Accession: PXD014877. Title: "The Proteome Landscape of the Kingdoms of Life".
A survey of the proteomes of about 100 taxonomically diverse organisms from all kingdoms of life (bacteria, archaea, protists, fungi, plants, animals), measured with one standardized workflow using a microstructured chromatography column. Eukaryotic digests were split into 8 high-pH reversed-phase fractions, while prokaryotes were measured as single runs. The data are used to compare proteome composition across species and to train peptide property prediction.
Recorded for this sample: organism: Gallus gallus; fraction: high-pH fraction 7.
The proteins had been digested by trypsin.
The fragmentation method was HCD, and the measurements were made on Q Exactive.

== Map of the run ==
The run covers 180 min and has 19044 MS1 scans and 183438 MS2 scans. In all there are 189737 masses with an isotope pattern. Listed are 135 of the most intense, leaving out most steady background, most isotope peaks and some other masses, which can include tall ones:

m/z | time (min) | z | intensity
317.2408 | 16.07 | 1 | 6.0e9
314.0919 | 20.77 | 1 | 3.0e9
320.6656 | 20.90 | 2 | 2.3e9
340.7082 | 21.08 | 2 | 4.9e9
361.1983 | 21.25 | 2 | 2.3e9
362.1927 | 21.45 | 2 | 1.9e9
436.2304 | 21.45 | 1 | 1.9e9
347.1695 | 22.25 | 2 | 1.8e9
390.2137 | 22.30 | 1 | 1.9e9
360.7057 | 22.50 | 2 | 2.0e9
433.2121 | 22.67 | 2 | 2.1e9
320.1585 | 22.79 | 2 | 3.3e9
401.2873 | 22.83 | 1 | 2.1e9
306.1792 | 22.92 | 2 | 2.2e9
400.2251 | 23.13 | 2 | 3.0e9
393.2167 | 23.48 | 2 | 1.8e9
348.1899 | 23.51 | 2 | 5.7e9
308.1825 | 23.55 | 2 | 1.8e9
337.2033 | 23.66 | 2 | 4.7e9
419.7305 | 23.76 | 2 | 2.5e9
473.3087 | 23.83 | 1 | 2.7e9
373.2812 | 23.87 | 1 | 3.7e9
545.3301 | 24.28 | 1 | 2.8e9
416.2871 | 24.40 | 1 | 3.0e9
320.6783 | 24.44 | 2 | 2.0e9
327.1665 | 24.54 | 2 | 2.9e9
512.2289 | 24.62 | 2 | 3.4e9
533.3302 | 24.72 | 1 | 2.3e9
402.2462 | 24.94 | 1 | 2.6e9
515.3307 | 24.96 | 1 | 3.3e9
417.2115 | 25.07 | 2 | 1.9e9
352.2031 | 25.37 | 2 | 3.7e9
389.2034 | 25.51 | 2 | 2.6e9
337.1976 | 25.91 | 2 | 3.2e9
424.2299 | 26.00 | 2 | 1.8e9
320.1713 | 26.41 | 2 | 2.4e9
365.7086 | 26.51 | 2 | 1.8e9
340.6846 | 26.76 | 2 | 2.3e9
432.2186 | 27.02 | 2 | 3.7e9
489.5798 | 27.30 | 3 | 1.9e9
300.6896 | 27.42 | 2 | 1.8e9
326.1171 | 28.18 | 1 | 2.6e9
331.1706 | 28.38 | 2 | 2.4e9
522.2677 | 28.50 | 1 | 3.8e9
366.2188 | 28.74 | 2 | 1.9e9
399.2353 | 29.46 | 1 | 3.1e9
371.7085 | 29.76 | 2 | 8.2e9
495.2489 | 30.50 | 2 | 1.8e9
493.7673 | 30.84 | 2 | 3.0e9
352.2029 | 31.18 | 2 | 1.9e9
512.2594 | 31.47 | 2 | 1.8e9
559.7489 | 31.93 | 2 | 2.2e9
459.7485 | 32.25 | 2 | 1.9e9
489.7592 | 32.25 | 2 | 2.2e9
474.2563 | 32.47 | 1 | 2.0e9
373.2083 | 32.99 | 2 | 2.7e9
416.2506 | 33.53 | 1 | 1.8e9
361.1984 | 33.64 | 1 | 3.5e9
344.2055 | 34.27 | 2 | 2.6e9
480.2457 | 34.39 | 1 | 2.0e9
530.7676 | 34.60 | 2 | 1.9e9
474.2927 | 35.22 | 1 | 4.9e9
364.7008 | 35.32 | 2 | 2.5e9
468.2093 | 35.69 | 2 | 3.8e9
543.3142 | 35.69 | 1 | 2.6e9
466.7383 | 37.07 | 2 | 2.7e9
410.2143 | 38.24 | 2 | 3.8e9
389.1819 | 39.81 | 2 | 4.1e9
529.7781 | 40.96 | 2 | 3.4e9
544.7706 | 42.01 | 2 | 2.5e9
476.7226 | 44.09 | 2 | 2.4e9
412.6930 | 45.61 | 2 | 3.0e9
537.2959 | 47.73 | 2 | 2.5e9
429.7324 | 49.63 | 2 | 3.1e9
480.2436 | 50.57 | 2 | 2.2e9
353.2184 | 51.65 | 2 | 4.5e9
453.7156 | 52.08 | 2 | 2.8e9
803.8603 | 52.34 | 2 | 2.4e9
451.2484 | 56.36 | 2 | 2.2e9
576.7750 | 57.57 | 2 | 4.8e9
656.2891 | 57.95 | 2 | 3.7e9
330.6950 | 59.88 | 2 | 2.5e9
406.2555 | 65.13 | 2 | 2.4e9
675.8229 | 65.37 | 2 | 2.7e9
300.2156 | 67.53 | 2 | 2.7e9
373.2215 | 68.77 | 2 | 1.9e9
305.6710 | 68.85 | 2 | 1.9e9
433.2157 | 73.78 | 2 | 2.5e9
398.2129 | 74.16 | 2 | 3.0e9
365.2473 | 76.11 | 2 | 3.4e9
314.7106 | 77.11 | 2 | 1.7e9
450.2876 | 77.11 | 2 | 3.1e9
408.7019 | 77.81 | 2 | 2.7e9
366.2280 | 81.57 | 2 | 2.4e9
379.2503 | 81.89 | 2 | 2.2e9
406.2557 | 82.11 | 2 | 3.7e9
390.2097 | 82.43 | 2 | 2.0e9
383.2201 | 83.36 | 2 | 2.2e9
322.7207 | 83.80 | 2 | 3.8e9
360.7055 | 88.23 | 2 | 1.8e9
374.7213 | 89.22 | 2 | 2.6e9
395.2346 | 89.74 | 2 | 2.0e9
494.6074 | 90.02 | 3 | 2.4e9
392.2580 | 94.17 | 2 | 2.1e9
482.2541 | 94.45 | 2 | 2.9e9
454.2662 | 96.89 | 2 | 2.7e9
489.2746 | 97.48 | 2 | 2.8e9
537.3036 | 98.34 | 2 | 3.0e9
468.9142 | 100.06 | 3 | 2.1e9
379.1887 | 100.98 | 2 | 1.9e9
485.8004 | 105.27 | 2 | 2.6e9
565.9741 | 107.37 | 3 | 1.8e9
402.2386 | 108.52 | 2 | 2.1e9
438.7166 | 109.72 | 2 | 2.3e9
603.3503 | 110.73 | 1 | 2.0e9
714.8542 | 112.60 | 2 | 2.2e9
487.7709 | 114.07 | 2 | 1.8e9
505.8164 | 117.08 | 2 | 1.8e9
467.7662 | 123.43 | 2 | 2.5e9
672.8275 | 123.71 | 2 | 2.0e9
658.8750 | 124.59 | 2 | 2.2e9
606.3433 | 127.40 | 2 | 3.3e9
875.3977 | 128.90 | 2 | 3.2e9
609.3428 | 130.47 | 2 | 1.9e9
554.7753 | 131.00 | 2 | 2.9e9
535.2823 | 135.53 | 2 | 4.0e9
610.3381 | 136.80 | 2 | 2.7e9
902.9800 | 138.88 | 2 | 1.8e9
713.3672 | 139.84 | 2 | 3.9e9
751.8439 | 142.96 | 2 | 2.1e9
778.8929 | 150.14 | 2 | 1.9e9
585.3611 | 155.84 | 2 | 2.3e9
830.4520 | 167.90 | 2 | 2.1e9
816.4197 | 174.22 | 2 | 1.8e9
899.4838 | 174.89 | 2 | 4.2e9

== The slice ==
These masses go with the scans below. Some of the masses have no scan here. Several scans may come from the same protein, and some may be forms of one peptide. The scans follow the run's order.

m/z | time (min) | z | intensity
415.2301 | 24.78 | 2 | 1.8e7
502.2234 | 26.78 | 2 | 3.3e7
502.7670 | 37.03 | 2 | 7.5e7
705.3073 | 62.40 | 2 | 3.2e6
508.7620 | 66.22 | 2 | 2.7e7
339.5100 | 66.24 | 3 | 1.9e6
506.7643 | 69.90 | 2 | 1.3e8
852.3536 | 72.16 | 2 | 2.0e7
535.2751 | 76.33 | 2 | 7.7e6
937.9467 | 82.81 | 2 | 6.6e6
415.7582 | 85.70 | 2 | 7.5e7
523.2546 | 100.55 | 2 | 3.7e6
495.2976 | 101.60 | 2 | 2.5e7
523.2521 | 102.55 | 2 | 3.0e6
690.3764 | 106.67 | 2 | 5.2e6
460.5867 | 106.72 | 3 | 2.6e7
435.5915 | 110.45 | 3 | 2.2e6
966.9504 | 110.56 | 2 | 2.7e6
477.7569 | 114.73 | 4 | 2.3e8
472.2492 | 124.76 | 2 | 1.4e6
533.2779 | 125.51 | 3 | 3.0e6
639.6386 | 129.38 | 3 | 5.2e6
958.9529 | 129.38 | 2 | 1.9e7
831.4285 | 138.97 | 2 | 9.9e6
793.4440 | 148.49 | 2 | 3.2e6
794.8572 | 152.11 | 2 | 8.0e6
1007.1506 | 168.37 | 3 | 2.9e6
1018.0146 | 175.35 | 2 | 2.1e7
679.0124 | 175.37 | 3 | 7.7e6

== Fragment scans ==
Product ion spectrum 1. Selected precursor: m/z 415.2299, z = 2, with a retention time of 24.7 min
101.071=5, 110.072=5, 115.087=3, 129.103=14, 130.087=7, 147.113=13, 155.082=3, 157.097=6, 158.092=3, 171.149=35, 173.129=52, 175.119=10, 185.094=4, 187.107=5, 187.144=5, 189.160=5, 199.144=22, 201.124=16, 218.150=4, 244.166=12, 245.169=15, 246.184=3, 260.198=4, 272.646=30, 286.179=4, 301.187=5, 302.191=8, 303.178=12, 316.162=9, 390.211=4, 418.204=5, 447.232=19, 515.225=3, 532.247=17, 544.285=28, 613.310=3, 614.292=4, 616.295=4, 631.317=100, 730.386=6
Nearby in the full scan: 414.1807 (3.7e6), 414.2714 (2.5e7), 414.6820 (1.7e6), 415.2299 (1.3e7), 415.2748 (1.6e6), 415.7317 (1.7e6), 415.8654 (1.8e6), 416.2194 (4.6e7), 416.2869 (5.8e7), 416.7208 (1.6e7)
Peak assignments: 155.082: internal PG; 157.097: internal SP-CO; 158.092: y(1)-NH3; 171.149: a(2); 175.119: y(1); 185.094: internal SP; 187.107: internal VS; 199.144: b(2); 272.646: y(6)²⁺; 286.179: b(3); 316.162: y(7)²⁺; 390.211: y(4); 447.232: y(5); 544.285: y(6); 613.310: y(7)-H2O; 614.292: y(7)-NH3; 631.317: y(7); 730.386: y(8)
Plausible peptides:
* VVSPGGASR, 95%
Protein: Ubiquitin protein ligase E3 component n-recognin 4 (UBR4, A0A8V0ZKZ2)

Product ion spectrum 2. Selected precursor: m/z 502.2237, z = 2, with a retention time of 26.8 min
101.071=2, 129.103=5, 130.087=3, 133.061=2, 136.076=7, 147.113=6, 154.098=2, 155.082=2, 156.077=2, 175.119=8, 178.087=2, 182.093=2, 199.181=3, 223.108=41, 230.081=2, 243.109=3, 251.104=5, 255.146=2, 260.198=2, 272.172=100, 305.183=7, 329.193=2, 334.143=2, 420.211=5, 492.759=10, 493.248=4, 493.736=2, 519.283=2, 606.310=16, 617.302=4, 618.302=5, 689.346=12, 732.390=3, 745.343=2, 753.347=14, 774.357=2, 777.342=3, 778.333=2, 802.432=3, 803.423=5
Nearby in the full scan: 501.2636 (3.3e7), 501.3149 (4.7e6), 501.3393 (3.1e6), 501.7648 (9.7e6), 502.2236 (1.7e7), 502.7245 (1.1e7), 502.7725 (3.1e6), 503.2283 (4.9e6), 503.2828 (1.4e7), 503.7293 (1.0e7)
Peak assignments: 129.103: y(1)-H2O; 130.087: y(1)-NH3; 136.076: imm(Y); 147.113: y(1); 223.108: a(2); 251.104: b(2); 305.183: y(3); 334.143: b(3)-CH4SO; 420.211: y(4); 519.283: y(5); 606.310: y(6); 689.346: y(7)-CH4SO; 753.347: y(7)
Plausible peptides:
* SYM(ox)SVDGTK, 99%
Protein: 7-dehydrocholesterol reductase (DHCR7, A0A8V0ZGK4)

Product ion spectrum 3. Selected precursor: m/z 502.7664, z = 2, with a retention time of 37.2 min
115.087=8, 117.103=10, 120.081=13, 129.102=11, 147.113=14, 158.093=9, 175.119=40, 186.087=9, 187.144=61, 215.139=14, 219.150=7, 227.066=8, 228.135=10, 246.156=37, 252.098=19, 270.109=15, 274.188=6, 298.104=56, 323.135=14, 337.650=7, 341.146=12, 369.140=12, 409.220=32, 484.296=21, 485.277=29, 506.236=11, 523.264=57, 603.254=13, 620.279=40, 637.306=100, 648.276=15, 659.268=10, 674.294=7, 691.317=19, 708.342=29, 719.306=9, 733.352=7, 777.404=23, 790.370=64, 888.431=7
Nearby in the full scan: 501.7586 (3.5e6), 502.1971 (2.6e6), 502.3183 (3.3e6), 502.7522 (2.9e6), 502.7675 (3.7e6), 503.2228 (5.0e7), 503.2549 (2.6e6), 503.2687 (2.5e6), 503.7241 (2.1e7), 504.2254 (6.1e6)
Peak assignments: 129.102: y(1)-H2O; 147.113: y(1); 228.135: b(2); 777.404: y(7); 888.431: y(8)-NH3
Plausible peptides:
* VQDTAETLK, 90%
Protein: HEAT repeat containing 3 (HEATR3, A0A8V1A4L3)

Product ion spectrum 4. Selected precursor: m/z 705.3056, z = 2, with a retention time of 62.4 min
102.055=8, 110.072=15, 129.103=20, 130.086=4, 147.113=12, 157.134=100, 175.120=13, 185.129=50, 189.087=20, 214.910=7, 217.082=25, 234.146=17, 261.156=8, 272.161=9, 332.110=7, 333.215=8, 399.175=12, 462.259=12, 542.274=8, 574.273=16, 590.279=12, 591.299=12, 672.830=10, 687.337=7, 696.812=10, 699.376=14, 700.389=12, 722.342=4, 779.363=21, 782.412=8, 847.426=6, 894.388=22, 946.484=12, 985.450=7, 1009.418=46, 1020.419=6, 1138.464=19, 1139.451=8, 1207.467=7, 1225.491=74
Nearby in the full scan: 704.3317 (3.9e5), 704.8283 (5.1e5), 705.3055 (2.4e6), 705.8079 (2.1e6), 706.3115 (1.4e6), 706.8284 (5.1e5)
Peak assignments: 102.055: imm(E); 129.103: y(1)-H2O; 130.086: y(1)-NH3; 147.113: y(1); 157.134: a(2); 185.129: b(2); 189.087: internal SE-CO; 217.082: internal SE; 234.146: y(2); 272.161: b(3); 332.110: internal SED; 333.215: y(3); 462.259: y(4); 574.273: y(5)-NH3; 591.299: y(5); 722.342: y(6); 779.363: y(7); 894.388: y(8); 1009.418: y(9); 1138.464: y(10); 1225.491: y(11)
Plausible peptides:
* ALSEDDGMEEVSK, 99%
Protein: HEAT repeat containing 3 (HEATR3, A0A8V1A4L3)

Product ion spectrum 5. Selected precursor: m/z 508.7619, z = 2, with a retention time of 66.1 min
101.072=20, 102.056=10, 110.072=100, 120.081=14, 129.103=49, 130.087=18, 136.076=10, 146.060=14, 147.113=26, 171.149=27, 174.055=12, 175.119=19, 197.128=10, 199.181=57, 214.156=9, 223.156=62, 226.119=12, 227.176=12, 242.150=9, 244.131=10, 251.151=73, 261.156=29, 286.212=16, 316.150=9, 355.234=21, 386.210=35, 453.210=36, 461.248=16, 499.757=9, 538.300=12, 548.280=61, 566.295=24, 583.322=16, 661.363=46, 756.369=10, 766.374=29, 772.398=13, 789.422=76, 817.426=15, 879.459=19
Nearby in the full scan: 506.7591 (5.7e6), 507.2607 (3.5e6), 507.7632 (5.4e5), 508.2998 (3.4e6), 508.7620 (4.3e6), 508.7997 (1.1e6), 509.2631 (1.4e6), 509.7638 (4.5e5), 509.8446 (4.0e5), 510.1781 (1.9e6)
Peak assignments: 110.072: imm(H); 129.103: y(1)-H2O; 130.087: y(1)-NH3; 147.113: y(1); 223.156: a(2); 244.131: y(2)-NH3; 251.151: b(2); 261.156: y(2); 316.150: internal LSD; 453.210: b(4); 499.757: precursor-H2O²⁺; 538.300: a(5); 548.280: b(5)-H2O; 566.295: b(5); 756.369: b(6); 766.374: y(6); 879.459: y(7)
Plausible peptides:
* HLSDIW(kyn)NK, 90%
Protein: 7-dehydrocholesterol reductase (DHCR7, A0A8V0ZGK4)

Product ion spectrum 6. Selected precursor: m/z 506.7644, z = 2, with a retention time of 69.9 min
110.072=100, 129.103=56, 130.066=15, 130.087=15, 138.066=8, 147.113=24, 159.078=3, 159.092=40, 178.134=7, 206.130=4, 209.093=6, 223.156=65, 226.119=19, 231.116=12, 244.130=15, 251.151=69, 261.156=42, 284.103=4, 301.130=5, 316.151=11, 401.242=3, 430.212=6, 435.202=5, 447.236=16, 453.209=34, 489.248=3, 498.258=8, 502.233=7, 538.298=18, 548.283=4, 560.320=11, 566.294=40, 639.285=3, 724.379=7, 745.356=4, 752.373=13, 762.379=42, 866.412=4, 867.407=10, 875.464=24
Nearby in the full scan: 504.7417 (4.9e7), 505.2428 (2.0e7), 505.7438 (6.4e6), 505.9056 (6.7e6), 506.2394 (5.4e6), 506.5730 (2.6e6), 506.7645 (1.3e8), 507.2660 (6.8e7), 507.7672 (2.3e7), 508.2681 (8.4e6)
Against scan 5, this peptide measures about 4.00 Da lighter. The peaks in common include that scan's b(2), b(4), b(5), y(1) and y(2). Moved by the same mass: that scan's b(6) to 752.373, y(6) to 762.379, y(7) to 875.464.
Peak assignments: 110.072: imm(H); 129.103: y(1)-H2O; 130.087: y(1)-NH3; 147.113: y(1); 159.092: imm(W); 223.156: a(2); 244.130: y(2)-NH3; 251.151: b(2); 261.156: y(2); 301.130: internal WN; 316.151: internal LSD; 430.212: y(3)-NH3; 435.202: b(4)-H2O; 447.236: y(3); 453.209: b(4); 502.233: internal SDIW; 538.298: a(5); 548.283: b(5)-H2O; 560.320: y(4); 566.294: b(5); 724.379: a(6); 745.356: y(6)-NH3; 752.373: b(6); 762.379: y(6); 866.412: b(7); 875.464: y(7)
Plausible peptides:
* HLSDIWNK, 99%
Protein: 7-dehydrocholesterol reductase (DHCR7, A0A8V0ZGK4)

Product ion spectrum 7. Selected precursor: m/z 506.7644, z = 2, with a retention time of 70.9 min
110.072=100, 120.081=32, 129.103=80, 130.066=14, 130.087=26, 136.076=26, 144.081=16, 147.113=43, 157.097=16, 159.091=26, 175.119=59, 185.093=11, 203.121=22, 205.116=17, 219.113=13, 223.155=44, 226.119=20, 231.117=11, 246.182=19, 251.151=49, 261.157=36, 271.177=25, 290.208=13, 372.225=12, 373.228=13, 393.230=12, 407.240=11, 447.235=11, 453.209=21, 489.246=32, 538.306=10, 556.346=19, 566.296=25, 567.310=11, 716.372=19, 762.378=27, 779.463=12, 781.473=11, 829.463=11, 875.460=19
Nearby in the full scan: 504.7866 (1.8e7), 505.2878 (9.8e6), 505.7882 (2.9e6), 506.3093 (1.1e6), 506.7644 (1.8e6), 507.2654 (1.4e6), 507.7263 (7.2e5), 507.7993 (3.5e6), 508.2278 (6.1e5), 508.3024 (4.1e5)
Same precursor as scan 6. Shared peaks include scan 6's b(2), b(4), b(5), y(1), y(2), y(3), y(6) and y(7).
Peak assignments: 110.072: imm(H); 129.103: y(1)-H2O; 130.087: y(1)-NH3; 147.113: y(1); 159.091: imm(W); 223.155: a(2); 251.151: b(2); 261.157: y(2); 447.235: y(3); 453.209: b(4); 566.296: b(5); 762.378: y(6); 875.460: y(7)
Plausible peptides:
* HLSDIWNK, 99%
Protein: 7-dehydrocholesterol reductase (DHCR7, A0A8V0ZGK4)

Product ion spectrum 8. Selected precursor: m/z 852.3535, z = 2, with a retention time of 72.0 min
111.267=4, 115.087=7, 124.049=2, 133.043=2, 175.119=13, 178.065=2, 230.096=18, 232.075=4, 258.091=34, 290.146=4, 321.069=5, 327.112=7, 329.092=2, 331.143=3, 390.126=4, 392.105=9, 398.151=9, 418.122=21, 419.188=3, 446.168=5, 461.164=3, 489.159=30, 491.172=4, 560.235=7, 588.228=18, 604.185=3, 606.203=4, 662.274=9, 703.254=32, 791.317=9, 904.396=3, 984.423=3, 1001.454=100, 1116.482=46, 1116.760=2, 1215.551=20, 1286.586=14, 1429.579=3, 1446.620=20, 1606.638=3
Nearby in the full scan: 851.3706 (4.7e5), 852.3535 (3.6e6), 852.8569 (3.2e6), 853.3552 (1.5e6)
Peak assignments: 133.043: imm(C(cam)); 175.119: y(1); 230.096: a(2); 232.075: internal C(cam)A; 258.091: b(2); 290.146: y(2); 321.069: internal C(cam)C(cam); 331.143: internal C(cam)AV; 390.126: a(3); 392.105: internal C(cam)C(cam)A; 418.122: b(3); 419.188: y(3); 446.168: internal C(cam)AVD; 461.164: a(4); 489.159: b(4); 491.172: internal C(cam)C(cam)AV; 560.235: a(5); 588.228: b(5); 662.274: y(5); 703.254: b(6); 791.317: y(6); 904.396: y(7); 984.423: y(8)-NH3; 1001.454: y(8); 1116.482: y(9); 1215.551: y(10); 1286.586: y(11); 1429.579: y(12)-NH3; 1446.620: y(12); 1606.638: y(13)
Plausible peptides:
* PC(cam)C(cam)AVDPIENEEDR, 99%
Protein: Ubiquitin protein ligase E3 component n-recognin 4 (UBR4, A0A8V0ZKZ2)

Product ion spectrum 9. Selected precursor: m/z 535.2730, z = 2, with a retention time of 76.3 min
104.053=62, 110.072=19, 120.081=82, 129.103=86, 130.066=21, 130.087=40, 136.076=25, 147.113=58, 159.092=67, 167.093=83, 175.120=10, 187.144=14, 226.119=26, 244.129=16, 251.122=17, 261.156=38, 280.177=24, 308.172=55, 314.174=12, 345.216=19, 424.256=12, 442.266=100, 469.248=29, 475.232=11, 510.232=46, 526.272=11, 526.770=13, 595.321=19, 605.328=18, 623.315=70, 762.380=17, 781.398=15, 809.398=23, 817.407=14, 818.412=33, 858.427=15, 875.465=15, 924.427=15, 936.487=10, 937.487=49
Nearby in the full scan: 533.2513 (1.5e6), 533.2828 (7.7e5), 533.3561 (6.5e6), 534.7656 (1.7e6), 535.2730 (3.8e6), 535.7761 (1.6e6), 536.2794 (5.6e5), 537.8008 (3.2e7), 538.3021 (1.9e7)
Relative to scan 6, this peptide measures about 57.02 Da heavier. Recurring here: that scan's y(1), y(2), y(6) and y(7). Moved by the same mass: scan 6's b(2) to 308.172, b(4) to 510.232, b(5) to 623.315, b(6) to 809.398.
Peak assignments: 110.072: imm(H); 129.103: y(1)-H2O; 130.087: y(1)-NH3; 147.113: y(1); 159.092: imm(W); 167.093: a(1); 244.129: y(2)-NH3; 261.156: y(2); 280.177: a(2); 308.172: b(2); 510.232: b(4); 526.272: precursor-H2O²⁺; 526.770: precursor-H2O²⁺ iso1; 595.321: a(5); 623.315: b(5); 762.380: y(6); 781.398: a(6); 809.398: b(6); 875.465: y(7)
Plausible peptides:
* H(cam)LSDIWNK, 85%
* (cam)-HLSDIWNK, 5%
The site of the modification is ambiguous.
Protein: 7-dehydrocholesterol reductase (DHCR7, A0A8V0ZGK4)

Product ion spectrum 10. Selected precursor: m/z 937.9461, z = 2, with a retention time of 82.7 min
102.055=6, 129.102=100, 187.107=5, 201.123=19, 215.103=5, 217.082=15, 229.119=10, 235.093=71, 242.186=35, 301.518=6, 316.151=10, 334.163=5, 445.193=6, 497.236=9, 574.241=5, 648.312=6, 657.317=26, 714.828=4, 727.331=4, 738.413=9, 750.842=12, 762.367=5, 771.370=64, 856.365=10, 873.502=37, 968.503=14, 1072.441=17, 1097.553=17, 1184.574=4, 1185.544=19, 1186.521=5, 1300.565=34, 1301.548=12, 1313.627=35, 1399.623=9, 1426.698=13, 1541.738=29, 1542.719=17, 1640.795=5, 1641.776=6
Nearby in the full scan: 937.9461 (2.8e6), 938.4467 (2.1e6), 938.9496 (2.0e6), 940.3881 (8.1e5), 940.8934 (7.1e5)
Peak assignments: 102.055: imm(E); 187.107: internal DV-CO; 201.123: internal VT; 215.103: internal DV; 217.082: y(2)-H2O; 229.119: internal ID; 235.093: y(2); 242.186: b(2); 316.151: y(3)-H2O; 334.163: y(3); 445.193: internal SEID; 497.236: internal PAAGAE; 648.312: b(13)-H2O²⁺; 657.317: b(13)²⁺; 738.413: b(8); 762.367: b(15)-H2O²⁺; 771.370: b(15)²⁺; 968.503: b(10); 1097.553: b(11); 1184.574: b(12); 1313.627: b(13); 1426.698: b(14); 1541.738: b(15); 1640.795: b(16)
Plausible peptides:
* LKPAAGAETEESEIDVTD, 99%
Protein: HEAT repeat containing 3 (HEATR3, A0A8V1A4L3)

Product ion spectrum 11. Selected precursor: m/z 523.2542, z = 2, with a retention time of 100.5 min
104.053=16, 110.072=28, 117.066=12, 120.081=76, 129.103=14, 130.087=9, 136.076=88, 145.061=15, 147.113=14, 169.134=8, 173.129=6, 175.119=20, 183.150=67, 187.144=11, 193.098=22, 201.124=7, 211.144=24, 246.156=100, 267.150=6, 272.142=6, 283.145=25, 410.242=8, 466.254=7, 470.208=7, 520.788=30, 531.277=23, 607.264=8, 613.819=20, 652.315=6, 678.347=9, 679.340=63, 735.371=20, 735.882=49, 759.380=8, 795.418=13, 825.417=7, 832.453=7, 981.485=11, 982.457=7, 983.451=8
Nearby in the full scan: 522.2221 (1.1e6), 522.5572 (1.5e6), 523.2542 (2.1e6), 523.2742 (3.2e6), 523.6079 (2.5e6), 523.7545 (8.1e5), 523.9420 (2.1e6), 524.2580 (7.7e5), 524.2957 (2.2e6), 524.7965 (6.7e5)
Peak assignments: 120.081: imm(F); 129.103: y(1)-H2O; 130.087: y(1)-NH3; 136.076: imm(Y); 147.113: y(1); 193.098: a(2); 201.124: y(2)-NH3; 531.277: y(5); 678.347: y(6); 825.417: y(7)
Plausible peptides:
* GYFFPTN(deam)AK, 70%
Protein: 7-dehydrocholesterol reductase (DHCR7, A0A8V0ZGK4), if the peptide is right

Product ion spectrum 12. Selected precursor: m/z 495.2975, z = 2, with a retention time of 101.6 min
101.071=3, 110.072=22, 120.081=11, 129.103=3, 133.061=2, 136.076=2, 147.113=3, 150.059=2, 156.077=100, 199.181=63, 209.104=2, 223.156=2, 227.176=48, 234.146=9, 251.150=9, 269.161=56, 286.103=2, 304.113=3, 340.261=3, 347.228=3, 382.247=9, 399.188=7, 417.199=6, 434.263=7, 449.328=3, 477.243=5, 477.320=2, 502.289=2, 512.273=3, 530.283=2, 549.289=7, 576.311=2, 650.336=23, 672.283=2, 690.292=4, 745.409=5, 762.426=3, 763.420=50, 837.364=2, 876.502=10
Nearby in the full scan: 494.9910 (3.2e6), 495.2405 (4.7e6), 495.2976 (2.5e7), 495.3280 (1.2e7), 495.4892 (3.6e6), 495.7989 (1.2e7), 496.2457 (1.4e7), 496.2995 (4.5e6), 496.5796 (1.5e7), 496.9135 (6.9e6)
Peak assignments: 129.103: y(1)-H2O; 147.113: y(1); 199.181: a(2); 227.176: b(2); 234.146: y(2); 286.103: internal TDS-H2O; 304.113: internal TDS; 340.261: b(3); 347.228: y(3); 417.199: internal LTDS; 434.263: y(4); 549.289: y(5); 650.336: y(6); 745.409: y(7)-H2O; 763.420: y(7); 876.502: y(8)
Plausible peptides:
* LLLTDSISK, 99%
Protein: Ubiquitin protein ligase E3 component n-recognin 4 (UBR4, A0A8V0ZKZ2)

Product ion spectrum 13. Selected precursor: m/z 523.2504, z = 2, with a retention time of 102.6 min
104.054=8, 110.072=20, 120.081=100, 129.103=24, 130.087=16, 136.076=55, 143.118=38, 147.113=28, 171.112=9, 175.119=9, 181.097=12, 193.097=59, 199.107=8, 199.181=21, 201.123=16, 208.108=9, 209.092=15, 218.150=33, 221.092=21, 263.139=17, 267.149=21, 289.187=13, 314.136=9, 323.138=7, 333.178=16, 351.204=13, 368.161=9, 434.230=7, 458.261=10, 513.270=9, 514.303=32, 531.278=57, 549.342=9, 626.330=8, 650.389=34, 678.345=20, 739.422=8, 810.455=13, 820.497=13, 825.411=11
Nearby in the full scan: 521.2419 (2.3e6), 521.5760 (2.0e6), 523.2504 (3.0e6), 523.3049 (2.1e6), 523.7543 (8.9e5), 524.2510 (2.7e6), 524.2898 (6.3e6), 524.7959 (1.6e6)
Peak assignments: 120.081: imm(F); 129.103: y(1)-H2O; 130.087: y(1)-NH3; 136.076: imm(Y); 147.113: y(1); 171.112: internal PT-CO; 181.097: internal PT-H2O; 193.097: a(2); 199.107: internal PT; 201.123: y(2)-NH3; 218.150: y(2); 221.092: b(2); 314.136: internal PTN(deam); 333.178: y(3); 368.161: b(3); 434.230: y(4); 513.270: y(5)-H2O; 531.278: y(5); 678.345: y(6); 825.411: y(7)
Plausible peptides:
* GYFFPTN(deam)AK, 99%
Protein: 7-dehydrocholesterol reductase (DHCR7, A0A8V0ZGK4)

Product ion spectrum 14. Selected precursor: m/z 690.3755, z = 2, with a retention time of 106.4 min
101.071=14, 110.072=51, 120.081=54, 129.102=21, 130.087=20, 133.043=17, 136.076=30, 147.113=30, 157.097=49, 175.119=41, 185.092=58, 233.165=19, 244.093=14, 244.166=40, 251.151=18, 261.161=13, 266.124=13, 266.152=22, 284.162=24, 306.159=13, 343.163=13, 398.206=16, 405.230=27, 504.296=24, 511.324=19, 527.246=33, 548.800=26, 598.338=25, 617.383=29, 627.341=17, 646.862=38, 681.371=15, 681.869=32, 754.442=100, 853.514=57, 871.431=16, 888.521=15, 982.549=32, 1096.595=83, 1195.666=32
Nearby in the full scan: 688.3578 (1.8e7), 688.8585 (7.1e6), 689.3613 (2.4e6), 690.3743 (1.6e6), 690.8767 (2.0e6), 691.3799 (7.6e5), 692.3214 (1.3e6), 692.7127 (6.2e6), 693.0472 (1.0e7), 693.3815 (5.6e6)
Peak assignments: 110.072: imm(H); 157.097: a(2); 175.119: y(1); 185.092: b(2); 244.093: internal NE; 251.151: internal HL; 266.152: b(3)-H2O; 284.162: b(3); 306.159: y(2); 343.163: internal VNE; 398.206: b(4); 405.230: y(3); 504.296: y(4); 527.246: b(5); 548.800: y(9)²⁺; 598.338: y(10)²⁺; 617.383: y(5); 646.862: y(11)²⁺; 681.371: precursor-H2O²⁺; 681.869: precursor-NH3²⁺; 754.442: y(6); 853.514: y(7); 982.549: y(8); 1096.595: y(9); 1195.666: y(10)
Plausible peptides:
* SPVNEVHLVVMR, 99%
Protein: Ubiquitin protein ligase E3 component n-recognin 4 (UBR4, A0A8V0ZKZ2)

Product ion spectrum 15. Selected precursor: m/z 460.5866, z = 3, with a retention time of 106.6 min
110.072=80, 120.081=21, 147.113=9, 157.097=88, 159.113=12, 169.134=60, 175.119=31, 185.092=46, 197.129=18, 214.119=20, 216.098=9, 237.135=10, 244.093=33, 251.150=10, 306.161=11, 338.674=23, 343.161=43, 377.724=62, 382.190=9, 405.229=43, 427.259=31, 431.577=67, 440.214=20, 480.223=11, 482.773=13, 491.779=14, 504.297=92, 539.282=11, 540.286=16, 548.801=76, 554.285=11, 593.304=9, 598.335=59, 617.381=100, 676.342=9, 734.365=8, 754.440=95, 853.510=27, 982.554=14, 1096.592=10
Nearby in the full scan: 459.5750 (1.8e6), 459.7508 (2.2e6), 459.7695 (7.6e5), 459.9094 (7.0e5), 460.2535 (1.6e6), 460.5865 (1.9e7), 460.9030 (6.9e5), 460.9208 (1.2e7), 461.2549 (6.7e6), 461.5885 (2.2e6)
Same neutral mass as scan 14, at another charge and at about the same time. The peaks in common include that scan's y(4), y(5), y(6), y(7), y(8), y(9), y(9)²⁺ and y(10)²⁺.
Peak assignments: 110.072: imm(H); 157.097: a(2); 169.134: internal PV-CO; 175.119: y(1); 185.092: b(2); 197.129: internal PV; 214.119: internal VN; 216.098: internal NE-CO; 237.135: internal VH; 244.093: internal NE; 251.150: internal HL; 306.161: y(2); 343.161: internal VNE; 377.724: y(6)²⁺; 382.190: b(7)²⁺; 405.229: y(3); 427.259: y(7)²⁺; 431.577: y(11)³⁺; 440.214: internal PVNE; 480.223: internal NEVH; 482.773: y(8)-H2O²⁺; 491.779: y(8)²⁺; 504.297: y(4); 539.282: internal PVNEV; 540.286: y(9)-NH3²⁺; 548.801: y(9)²⁺; 598.335: y(10)²⁺; 617.381: y(5); 676.342: internal PVNEVH; 754.440: y(6); 853.510: y(7); 982.554: y(8); 1096.592: y(9)
Plausible peptides:
* SPVNEVHLVVMR, 99%
Protein: Ubiquitin protein ligase E3 component n-recognin 4 (UBR4, A0A8V0ZKZ2)

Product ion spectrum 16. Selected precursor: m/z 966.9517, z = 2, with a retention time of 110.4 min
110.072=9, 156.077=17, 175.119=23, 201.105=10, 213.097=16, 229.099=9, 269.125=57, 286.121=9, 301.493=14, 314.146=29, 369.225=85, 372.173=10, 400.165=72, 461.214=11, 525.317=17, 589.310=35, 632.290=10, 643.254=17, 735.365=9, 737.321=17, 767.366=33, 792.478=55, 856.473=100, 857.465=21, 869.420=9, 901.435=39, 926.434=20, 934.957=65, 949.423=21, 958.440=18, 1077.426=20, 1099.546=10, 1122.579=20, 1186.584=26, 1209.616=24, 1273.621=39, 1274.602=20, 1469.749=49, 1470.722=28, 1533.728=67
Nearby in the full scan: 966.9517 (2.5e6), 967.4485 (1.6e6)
Peak assignments: 175.119: y(1); 201.105: a(2); 229.099: b(2); 269.125: internal PGN; 286.121: b(3); 400.165: b(4); 589.310: y(5); 643.254: b(6)-NH3; 735.365: y(14)-CH4SO²⁺; 767.366: y(14)²⁺; 856.473: y(8); 901.435: y(17)²⁺; 958.440: precursor-NH3²⁺; 1077.426: b(10); 1099.546: y(10); 1122.579: y(11)-CH4SO; 1186.584: y(11); 1209.616: y(12)-CH4SO; 1273.621: y(12); 1533.728: y(14)
Plausible peptides:
* MPGNPYSSNEPGIGPLM(ox)R, 99%
Protein: Ubiquitin protein ligase E3 component n-recognin 4 (UBR4, A0A8V0ZKZ2)

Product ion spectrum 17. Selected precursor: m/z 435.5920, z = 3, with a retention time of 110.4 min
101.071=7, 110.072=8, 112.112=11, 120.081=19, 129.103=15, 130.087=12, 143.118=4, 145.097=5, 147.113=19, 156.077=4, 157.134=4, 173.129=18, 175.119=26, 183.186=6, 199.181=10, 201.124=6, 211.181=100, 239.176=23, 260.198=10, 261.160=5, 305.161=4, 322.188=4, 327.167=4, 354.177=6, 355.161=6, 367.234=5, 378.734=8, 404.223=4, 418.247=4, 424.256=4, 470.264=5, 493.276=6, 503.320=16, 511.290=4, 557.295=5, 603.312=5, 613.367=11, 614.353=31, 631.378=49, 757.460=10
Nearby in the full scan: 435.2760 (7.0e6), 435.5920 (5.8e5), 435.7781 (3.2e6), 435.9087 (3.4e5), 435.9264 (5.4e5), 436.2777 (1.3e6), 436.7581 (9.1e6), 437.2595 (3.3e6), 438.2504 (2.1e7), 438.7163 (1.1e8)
Peak assignments: 110.072: imm(H); 129.103: y(1)-H2O; 130.087: y(1)-NH3; 147.113: y(1); 173.129: a(2); 201.124: b(2); 367.234: b(4)-H2O; 404.223: y(7)²⁺; 470.264: y(4); 557.295: y(5)
Plausible peptides:
* TVLALHISPPEK, 85%
Protein: Ubiquitin protein ligase E3 component n-recognin 4 (UBR4, A0A8V0ZKZ2)

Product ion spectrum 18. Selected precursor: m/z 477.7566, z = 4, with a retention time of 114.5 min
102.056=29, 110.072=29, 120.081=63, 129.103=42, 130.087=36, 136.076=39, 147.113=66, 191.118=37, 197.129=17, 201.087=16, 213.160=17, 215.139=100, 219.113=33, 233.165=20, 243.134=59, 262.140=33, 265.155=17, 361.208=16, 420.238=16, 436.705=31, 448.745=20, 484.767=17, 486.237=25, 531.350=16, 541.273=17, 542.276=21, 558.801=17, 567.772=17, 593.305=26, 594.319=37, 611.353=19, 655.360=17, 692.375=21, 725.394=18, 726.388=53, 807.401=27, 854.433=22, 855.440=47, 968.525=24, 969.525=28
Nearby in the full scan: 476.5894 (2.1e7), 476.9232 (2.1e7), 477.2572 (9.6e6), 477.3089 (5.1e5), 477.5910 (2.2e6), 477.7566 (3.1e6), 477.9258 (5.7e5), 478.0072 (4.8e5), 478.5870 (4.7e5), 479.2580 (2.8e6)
Peak assignments: 102.056: imm(E); 110.072: imm(H); 129.103: y(1)-H2O; 130.087: y(1)-NH3; 136.076: imm(Y); 147.113: y(1); 201.087: b(2); 484.767: b(8)²⁺; 542.276: internal HQLY; 692.375: b(6); 855.440: b(7); 968.525: b(8); 969.525: b(8) iso1
Plausible peptides:
* AELHQLYLSEKYVWK with an M+1 precursor, 75%
Protein: Ubiquitin protein ligase E3 component n-recognin 4 (UBR4, A0A8V0ZKZ2), if the peptide is right

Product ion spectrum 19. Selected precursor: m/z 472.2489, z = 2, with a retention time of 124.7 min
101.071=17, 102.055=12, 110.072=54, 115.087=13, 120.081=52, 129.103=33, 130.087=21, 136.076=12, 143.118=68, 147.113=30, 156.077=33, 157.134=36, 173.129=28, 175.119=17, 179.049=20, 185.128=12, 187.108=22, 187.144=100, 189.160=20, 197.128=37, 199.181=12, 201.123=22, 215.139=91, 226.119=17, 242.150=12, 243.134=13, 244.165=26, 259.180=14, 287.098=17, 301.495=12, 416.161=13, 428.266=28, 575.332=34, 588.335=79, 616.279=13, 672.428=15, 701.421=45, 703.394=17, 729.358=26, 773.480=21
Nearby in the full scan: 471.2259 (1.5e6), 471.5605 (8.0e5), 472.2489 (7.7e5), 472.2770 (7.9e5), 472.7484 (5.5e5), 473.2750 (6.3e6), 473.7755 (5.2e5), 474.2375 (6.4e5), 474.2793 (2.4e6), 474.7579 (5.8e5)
Peak assignments: 102.055: imm(E); 110.072: imm(H); 156.077: y(1); 187.144: a(2); 197.128: b(2)-H2O; 215.139: b(2); 416.161: y(3); 616.279: y(5); 729.358: y(6)
Plausible peptides:
* TLISLMEH, 70%
* TLLSIMEH, 25%
The I/L forms fit the peaks equally well.
Protein: Ubiquitin protein ligase E3 component n-recognin 4 (UBR4, A0A8V0ZKZ2)

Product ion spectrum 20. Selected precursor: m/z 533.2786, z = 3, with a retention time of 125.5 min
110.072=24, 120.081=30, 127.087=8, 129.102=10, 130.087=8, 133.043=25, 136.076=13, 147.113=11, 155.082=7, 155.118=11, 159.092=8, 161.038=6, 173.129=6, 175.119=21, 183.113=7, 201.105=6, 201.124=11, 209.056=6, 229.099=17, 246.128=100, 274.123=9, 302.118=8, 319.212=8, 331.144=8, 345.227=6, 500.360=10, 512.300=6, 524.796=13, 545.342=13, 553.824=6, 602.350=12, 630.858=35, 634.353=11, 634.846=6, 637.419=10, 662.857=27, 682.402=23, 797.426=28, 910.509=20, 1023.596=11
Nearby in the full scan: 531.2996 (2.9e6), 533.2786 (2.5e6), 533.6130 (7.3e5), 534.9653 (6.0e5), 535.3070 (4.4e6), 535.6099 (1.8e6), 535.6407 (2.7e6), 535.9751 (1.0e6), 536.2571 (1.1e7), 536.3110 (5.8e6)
Peak assignments: 110.072: imm(H); 127.087: internal GP-CO; 133.043: a(1); 155.082: internal GP; 173.129: internal SL-CO; 175.119: y(1); 183.113: internal SL-H2O; 201.124: internal SL; 246.128: a(2); 274.123: b(2); 302.118: internal GPM(ox); 331.144: b(3); 345.227: y(3); 512.300: y(9)²⁺; 545.342: y(5); 602.350: y(11)-CH4SO²⁺; 630.858: y(12)-CH4SO²⁺; 634.353: y(11)²⁺; 662.857: y(12)²⁺; 682.402: y(6); 797.426: y(7); 910.509: y(8); 1023.596: y(9)
Plausible peptides:
* C(cam)LGPM(ox)LLDHSLAVR, 99%
Protein: HEAT repeat containing 3 (HEATR3, A0A8V1A4L3)

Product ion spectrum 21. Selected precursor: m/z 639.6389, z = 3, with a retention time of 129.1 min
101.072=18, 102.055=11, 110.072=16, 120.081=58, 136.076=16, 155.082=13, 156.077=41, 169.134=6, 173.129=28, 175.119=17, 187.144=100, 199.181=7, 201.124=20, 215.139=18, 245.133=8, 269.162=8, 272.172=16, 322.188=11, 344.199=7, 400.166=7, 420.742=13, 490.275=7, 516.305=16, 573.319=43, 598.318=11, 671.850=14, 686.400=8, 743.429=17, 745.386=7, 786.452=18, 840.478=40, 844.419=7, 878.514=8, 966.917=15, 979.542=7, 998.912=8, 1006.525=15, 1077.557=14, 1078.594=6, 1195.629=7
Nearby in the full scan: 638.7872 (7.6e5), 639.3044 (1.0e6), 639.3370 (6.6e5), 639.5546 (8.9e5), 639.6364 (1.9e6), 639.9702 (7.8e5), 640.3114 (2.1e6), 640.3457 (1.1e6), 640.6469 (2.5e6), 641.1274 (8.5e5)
Relative to scan 16, the neutral mass is about 15.99 Da lighter. The peaks in common include scan 16's b(4) and y(1). Shifted by that mass: that scan's y(5) to 573.319, y(8) to 840.478.
Peak assignments: 102.055: imm(E); 136.076: imm(Y); 175.119: y(1); 400.166: b(4); 420.742: y(8)²⁺; 573.319: y(5); 686.400: y(6); 743.429: y(7); 840.478: y(8)
Plausible peptides:
* MPGNPYSSNEPGIGPLMR, 90%
Protein: Ubiquitin protein ligase E3 component n-recognin 4 (UBR4, A0A8V0ZKZ2)

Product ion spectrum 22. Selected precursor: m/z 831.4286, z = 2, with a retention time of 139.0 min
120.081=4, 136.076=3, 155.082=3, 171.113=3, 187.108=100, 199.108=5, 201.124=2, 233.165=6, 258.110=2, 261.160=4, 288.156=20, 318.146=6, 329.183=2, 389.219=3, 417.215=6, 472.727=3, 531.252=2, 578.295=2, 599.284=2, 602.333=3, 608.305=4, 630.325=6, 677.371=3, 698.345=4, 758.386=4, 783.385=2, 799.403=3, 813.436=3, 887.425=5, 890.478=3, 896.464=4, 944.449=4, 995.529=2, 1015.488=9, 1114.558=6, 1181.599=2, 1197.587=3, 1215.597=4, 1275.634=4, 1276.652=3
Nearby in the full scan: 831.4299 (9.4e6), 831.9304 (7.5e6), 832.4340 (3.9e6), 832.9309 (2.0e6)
Peak assignments: 120.081: imm(F); 136.076: imm(Y); 155.082: internal PG; 171.113: internal AV; 187.108: y(2); 199.108: internal TP; 201.124: internal VT; 233.165: a(2); 258.110: internal QE; 261.160: b(2); 288.156: y(3); 318.146: internal PGY; 329.183: internal GAVT; 417.215: internal PGYV; 578.295: b(5); 677.371: b(6); 890.478: b(9); 1275.634: b(13)
Plausible peptides:
* FLPGYVGGVQEGAVTPA, 90%
Protein: 7-dehydrocholesterol reductase (DHCR7, A0A8V0ZGK4)

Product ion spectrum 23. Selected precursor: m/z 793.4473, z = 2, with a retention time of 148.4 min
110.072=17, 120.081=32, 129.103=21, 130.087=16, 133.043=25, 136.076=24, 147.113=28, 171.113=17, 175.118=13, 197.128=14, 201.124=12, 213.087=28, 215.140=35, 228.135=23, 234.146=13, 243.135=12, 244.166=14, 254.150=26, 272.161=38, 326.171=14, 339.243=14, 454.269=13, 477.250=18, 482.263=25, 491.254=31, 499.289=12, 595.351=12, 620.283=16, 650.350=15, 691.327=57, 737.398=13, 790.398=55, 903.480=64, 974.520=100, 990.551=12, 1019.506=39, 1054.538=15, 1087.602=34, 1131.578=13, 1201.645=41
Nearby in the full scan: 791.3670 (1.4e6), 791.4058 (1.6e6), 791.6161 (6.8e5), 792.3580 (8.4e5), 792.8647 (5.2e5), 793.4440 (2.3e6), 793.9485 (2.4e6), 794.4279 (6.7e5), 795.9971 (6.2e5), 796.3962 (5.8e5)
Peak assignments: 129.103: y(1)-H2O; 130.087: y(1)-NH3; 147.113: y(1); 171.113: b(2); 197.128: internal TL-H2O; 215.140: internal TL; 228.135: internal LN; 234.146: y(2); 244.166: a(3); 254.150: b(3)-H2O; 272.161: b(3); 482.263: b(5)-NH3; 499.289: b(5); 595.351: b(6)-NH3; 691.327: y(6); 790.398: y(7); 903.480: y(8); 974.520: y(9); 1087.602: y(10); 1201.645: y(11)
Plausible peptides:
* LGTLNLALVAEQESK, 99%
Protein: Ubiquitin protein ligase E3 component n-recognin 4 (UBR4, A0A8V0ZKZ2)

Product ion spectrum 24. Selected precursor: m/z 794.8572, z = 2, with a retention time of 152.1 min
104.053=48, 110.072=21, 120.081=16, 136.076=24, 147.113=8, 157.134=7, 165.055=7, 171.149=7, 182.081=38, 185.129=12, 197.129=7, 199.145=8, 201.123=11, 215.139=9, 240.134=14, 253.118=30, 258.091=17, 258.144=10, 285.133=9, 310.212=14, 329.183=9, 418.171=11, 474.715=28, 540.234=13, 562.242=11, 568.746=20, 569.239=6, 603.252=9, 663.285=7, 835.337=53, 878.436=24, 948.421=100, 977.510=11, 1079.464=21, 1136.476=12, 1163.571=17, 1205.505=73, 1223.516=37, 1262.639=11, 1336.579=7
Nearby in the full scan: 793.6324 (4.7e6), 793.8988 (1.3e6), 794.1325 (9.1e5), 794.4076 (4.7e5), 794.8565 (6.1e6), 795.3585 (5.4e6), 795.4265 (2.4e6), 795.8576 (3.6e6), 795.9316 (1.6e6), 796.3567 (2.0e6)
Peak assignments: 104.053: imm(M); 110.072: imm(H); 120.081: imm(F); 136.076: imm(Y); 157.134: internal LA-CO; 182.081: y(1); 185.129: internal LA; 201.123: internal SL; 240.134: internal GSL-H2O; 253.118: y(2); 258.144: internal GSL; 285.133: b(2); 329.183: internal GSLA; 418.171: b(7)²⁺; 474.715: b(8)²⁺; 540.234: b(9)²⁺; 562.242: b(4); 568.746: b(10)²⁺; 603.252: b(11)-H2O²⁺; 663.285: b(5); 835.337: b(7); 948.421: b(8); 1079.464: b(9); 1136.476: b(10); 1205.505: b(11)-H2O; 1223.516: b(11)
Plausible peptides:
* HFNYTGDLMGSLAY, 99%
Protein: 7-dehydrocholesterol reductase (DHCR7, A0A8V0ZGK4)

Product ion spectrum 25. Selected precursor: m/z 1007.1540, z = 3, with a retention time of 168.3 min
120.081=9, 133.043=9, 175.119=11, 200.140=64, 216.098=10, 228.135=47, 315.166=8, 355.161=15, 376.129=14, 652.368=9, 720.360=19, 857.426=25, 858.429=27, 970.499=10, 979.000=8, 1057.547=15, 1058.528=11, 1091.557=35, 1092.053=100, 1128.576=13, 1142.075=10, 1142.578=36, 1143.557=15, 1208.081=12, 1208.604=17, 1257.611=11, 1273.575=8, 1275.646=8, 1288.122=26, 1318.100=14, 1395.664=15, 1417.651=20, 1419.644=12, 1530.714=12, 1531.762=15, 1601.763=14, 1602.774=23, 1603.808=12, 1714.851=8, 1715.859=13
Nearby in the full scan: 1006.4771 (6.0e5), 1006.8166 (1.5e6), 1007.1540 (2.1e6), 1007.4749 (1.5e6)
Peak assignments: 133.043: imm(C(cam)); 175.119: y(1); 200.140: a(2); 216.098: internal SQ; 228.135: b(2); 315.166: b(3); 376.129: internal SQC(cam); 720.360: y(7); 857.426: y(8); 858.429: y(8) iso1; 970.499: y(9); 979.000: y(18)²⁺; 1057.547: y(10); 1092.053: y(20)²⁺; 1128.576: y(11); 1142.578: y(21)²⁺; 1208.081: y(22)²⁺; 1257.611: y(12); 1288.122: y(23)²⁺; 1395.664: y(25)²⁺; 1417.651: y(13); 1530.714: y(14); 1601.763: y(15); 1602.774: y(15) iso1; 1714.851: y(16); 1715.859: y(16) iso1
Plausible peptides:
* NISQC(cam)MTPEQ(deam)LLALC(cam)EASIHSSNASVR with an M+2 precursor, 50%
* NISQC(cam)MTPEQLLALC(cam)EASIHSSNASVR with an M+3 precursor, 40%
A deamidated peptide is hard to tell from a heavier isotope of the unmodified one.
Protein: HEAT repeat containing 3 (HEATR3, A0A8V1A4L3)

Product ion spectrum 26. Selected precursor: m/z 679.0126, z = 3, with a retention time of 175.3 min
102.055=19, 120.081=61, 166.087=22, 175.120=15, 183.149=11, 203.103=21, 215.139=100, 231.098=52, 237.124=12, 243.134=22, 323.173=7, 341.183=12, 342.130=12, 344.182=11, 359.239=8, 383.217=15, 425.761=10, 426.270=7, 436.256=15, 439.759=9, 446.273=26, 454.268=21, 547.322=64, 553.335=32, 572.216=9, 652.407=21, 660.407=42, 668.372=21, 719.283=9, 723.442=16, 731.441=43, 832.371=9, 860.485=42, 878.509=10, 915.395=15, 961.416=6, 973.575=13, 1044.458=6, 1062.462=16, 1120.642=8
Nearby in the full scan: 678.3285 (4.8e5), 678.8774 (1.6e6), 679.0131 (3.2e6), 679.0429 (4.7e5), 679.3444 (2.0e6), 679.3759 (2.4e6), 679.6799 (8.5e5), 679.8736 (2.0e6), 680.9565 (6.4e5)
Peak assignments: 102.055: imm(E); 120.081: imm(F); 175.120: y(1); 203.103: a(2); 215.139: internal IT; 231.098: b(2); 243.134: internal EL; 342.130: internal PED; 344.182: b(3); 359.239: y(3); 446.273: y(4); 547.322: y(5); 660.407: y(6); 731.441: y(7); 860.485: y(8); 915.395: b(8); 973.575: y(9); 1044.458: b(9)-H2O; 1062.462: b(9); 1120.642: y(10)
Plausible peptides:
* TELPEDTEFLEAITSALR, 99%
Protein: HEAT repeat containing 3 (HEATR3, A0A8V1A4L3)

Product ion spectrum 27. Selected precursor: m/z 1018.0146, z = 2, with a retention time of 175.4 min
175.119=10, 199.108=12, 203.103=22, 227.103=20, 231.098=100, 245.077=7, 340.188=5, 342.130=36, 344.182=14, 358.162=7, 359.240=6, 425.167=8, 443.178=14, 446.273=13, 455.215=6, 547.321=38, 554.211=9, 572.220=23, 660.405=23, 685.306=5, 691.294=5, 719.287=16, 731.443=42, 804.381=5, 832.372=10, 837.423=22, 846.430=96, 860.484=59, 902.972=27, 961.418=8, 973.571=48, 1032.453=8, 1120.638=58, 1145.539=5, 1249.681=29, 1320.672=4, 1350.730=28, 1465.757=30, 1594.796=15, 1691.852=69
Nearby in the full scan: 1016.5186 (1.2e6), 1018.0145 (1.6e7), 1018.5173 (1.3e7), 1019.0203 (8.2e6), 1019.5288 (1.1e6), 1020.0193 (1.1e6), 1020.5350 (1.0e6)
The same neutral mass as scan 26, at another charge and at about the same time. Shared peaks include that scan's y(3), y(4), y(5), y(6), y(7), y(8), y(9) and y(10).
Peak assignments: 175.119: y(1); 199.108: internal PE-CO; 203.103: a(2); 227.103: internal PE; 231.098: b(2); 245.077: internal ED; 340.188: internal ELP; 342.130: internal PED; 344.182: b(3); 359.240: y(3); 443.178: internal PEDT; 446.273: y(4); 455.215: internal LPED; 547.321: y(5); 572.220: internal PEDTE; 660.405: y(6); 685.306: b(6); 719.287: internal PEDTEF; 731.443: y(7); 837.423: y(15)-H2O²⁺; 846.430: y(15)²⁺; 860.484: y(8); 902.972: y(16)²⁺; 973.571: y(9); 1120.638: y(10); 1249.681: y(11); 1350.730: y(12); 1465.757: y(13); 1594.796: y(14); 1691.852: y(15)
Plausible peptides:
* TELPEDTEFLEAITSALR, 99%
Protein: HEAT repeat containing 3 (HEATR3, A0A8V1A4L3)

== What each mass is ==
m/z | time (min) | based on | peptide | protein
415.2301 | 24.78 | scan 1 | VVSPGGASR | UBR4
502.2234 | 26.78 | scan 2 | SYM(ox)SVDGTK | DHCR7
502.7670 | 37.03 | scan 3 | VQDTAETLK | HEATR3
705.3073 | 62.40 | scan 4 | ALSEDDGMEEVSK | HEATR3
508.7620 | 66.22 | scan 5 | HLSDIW(kyn)NK | DHCR7
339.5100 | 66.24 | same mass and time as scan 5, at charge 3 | HLSDIW(kyn)NK | DHCR7
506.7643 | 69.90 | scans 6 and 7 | HLSDIWNK | DHCR7
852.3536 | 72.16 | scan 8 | PC(cam)C(cam)AVDPIENEEDR | UBR4
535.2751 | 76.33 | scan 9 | H(cam)LSDIWNK (site uncertain) | DHCR7
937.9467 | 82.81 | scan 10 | LKPAAGAETEESEIDVTD | HEATR3
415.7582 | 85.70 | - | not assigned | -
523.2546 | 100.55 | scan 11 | GYFFPTN(deam)AK (uncertain) | DHCR7, if the peptide is right
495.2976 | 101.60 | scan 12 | LLLTDSISK | UBR4
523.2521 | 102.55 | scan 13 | GYFFPTN(deam)AK | DHCR7
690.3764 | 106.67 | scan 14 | SPVNEVHLVVMR | UBR4
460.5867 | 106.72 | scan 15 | SPVNEVHLVVMR | UBR4
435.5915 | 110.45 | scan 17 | TVLALHISPPEK | UBR4
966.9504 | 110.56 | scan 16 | MPGNPYSSNEPGIGPLM(ox)R | UBR4
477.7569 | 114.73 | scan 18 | AELHQLYLSEKYVWK with an M+1 precursor (uncertain) | UBR4, if the peptide is right
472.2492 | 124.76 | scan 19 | TLISLMEH (I or L uncertain) | UBR4
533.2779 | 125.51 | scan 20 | C(cam)LGPM(ox)LLDHSLAVR | HEATR3
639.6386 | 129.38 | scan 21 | MPGNPYSSNEPGIGPLMR | UBR4
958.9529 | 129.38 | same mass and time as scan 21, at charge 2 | MPGNPYSSNEPGIGPLMR | UBR4
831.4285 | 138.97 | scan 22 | FLPGYVGGVQEGAVTPA | DHCR7
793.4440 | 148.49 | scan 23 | LGTLNLALVAEQESK | UBR4
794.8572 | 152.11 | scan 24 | HFNYTGDLMGSLAY | DHCR7
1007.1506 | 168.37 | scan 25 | NISQC(cam)MTPEQ(deam)LLALC(cam)EASIHSSNASVR with an M+2 precursor (uncertain) | HEATR3
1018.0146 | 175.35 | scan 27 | TELPEDTEFLEAITSALR | HEATR3
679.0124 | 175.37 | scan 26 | TELPEDTEFLEAITSALR | HEATR3

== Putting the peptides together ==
- Scans 1, 8, 12, 14, 15, 16, 17, 19, 21 and 23: 8 peptides of Ubiquitin protein ligase E3 component n-recognin 4 (UBR4, A0A8V0ZKZ2). These scans cover residues 3041-3052, 3263-3270, 3713-3726, 3967-3975, 4361-4378, 4531-4545, 5033-5044 and 5064-5072 of its 5177 residues. Scan 18 may belong here too.
- Scans 2, 5, 6, 7, 9, 13, 22 and 24: 5 peptides of 7-dehydrocholesterol reductase (DHCR7, A0A8V0ZGK4). These scans cover residues 86-93, 126-142, 204-212, 386-394 and 410-423 of its 480 residues. Scan 11 may belong here too.
- Scans 3, 4, 10, 20, 25, 26 and 27: 6 peptides of HEAT repeat containing 3 (HEATR3, A0A8V1A4L3). These scans cover residues 77-90, 297-314, 317-329, 499-516, 526-552 and 569-577 of its 675 residues.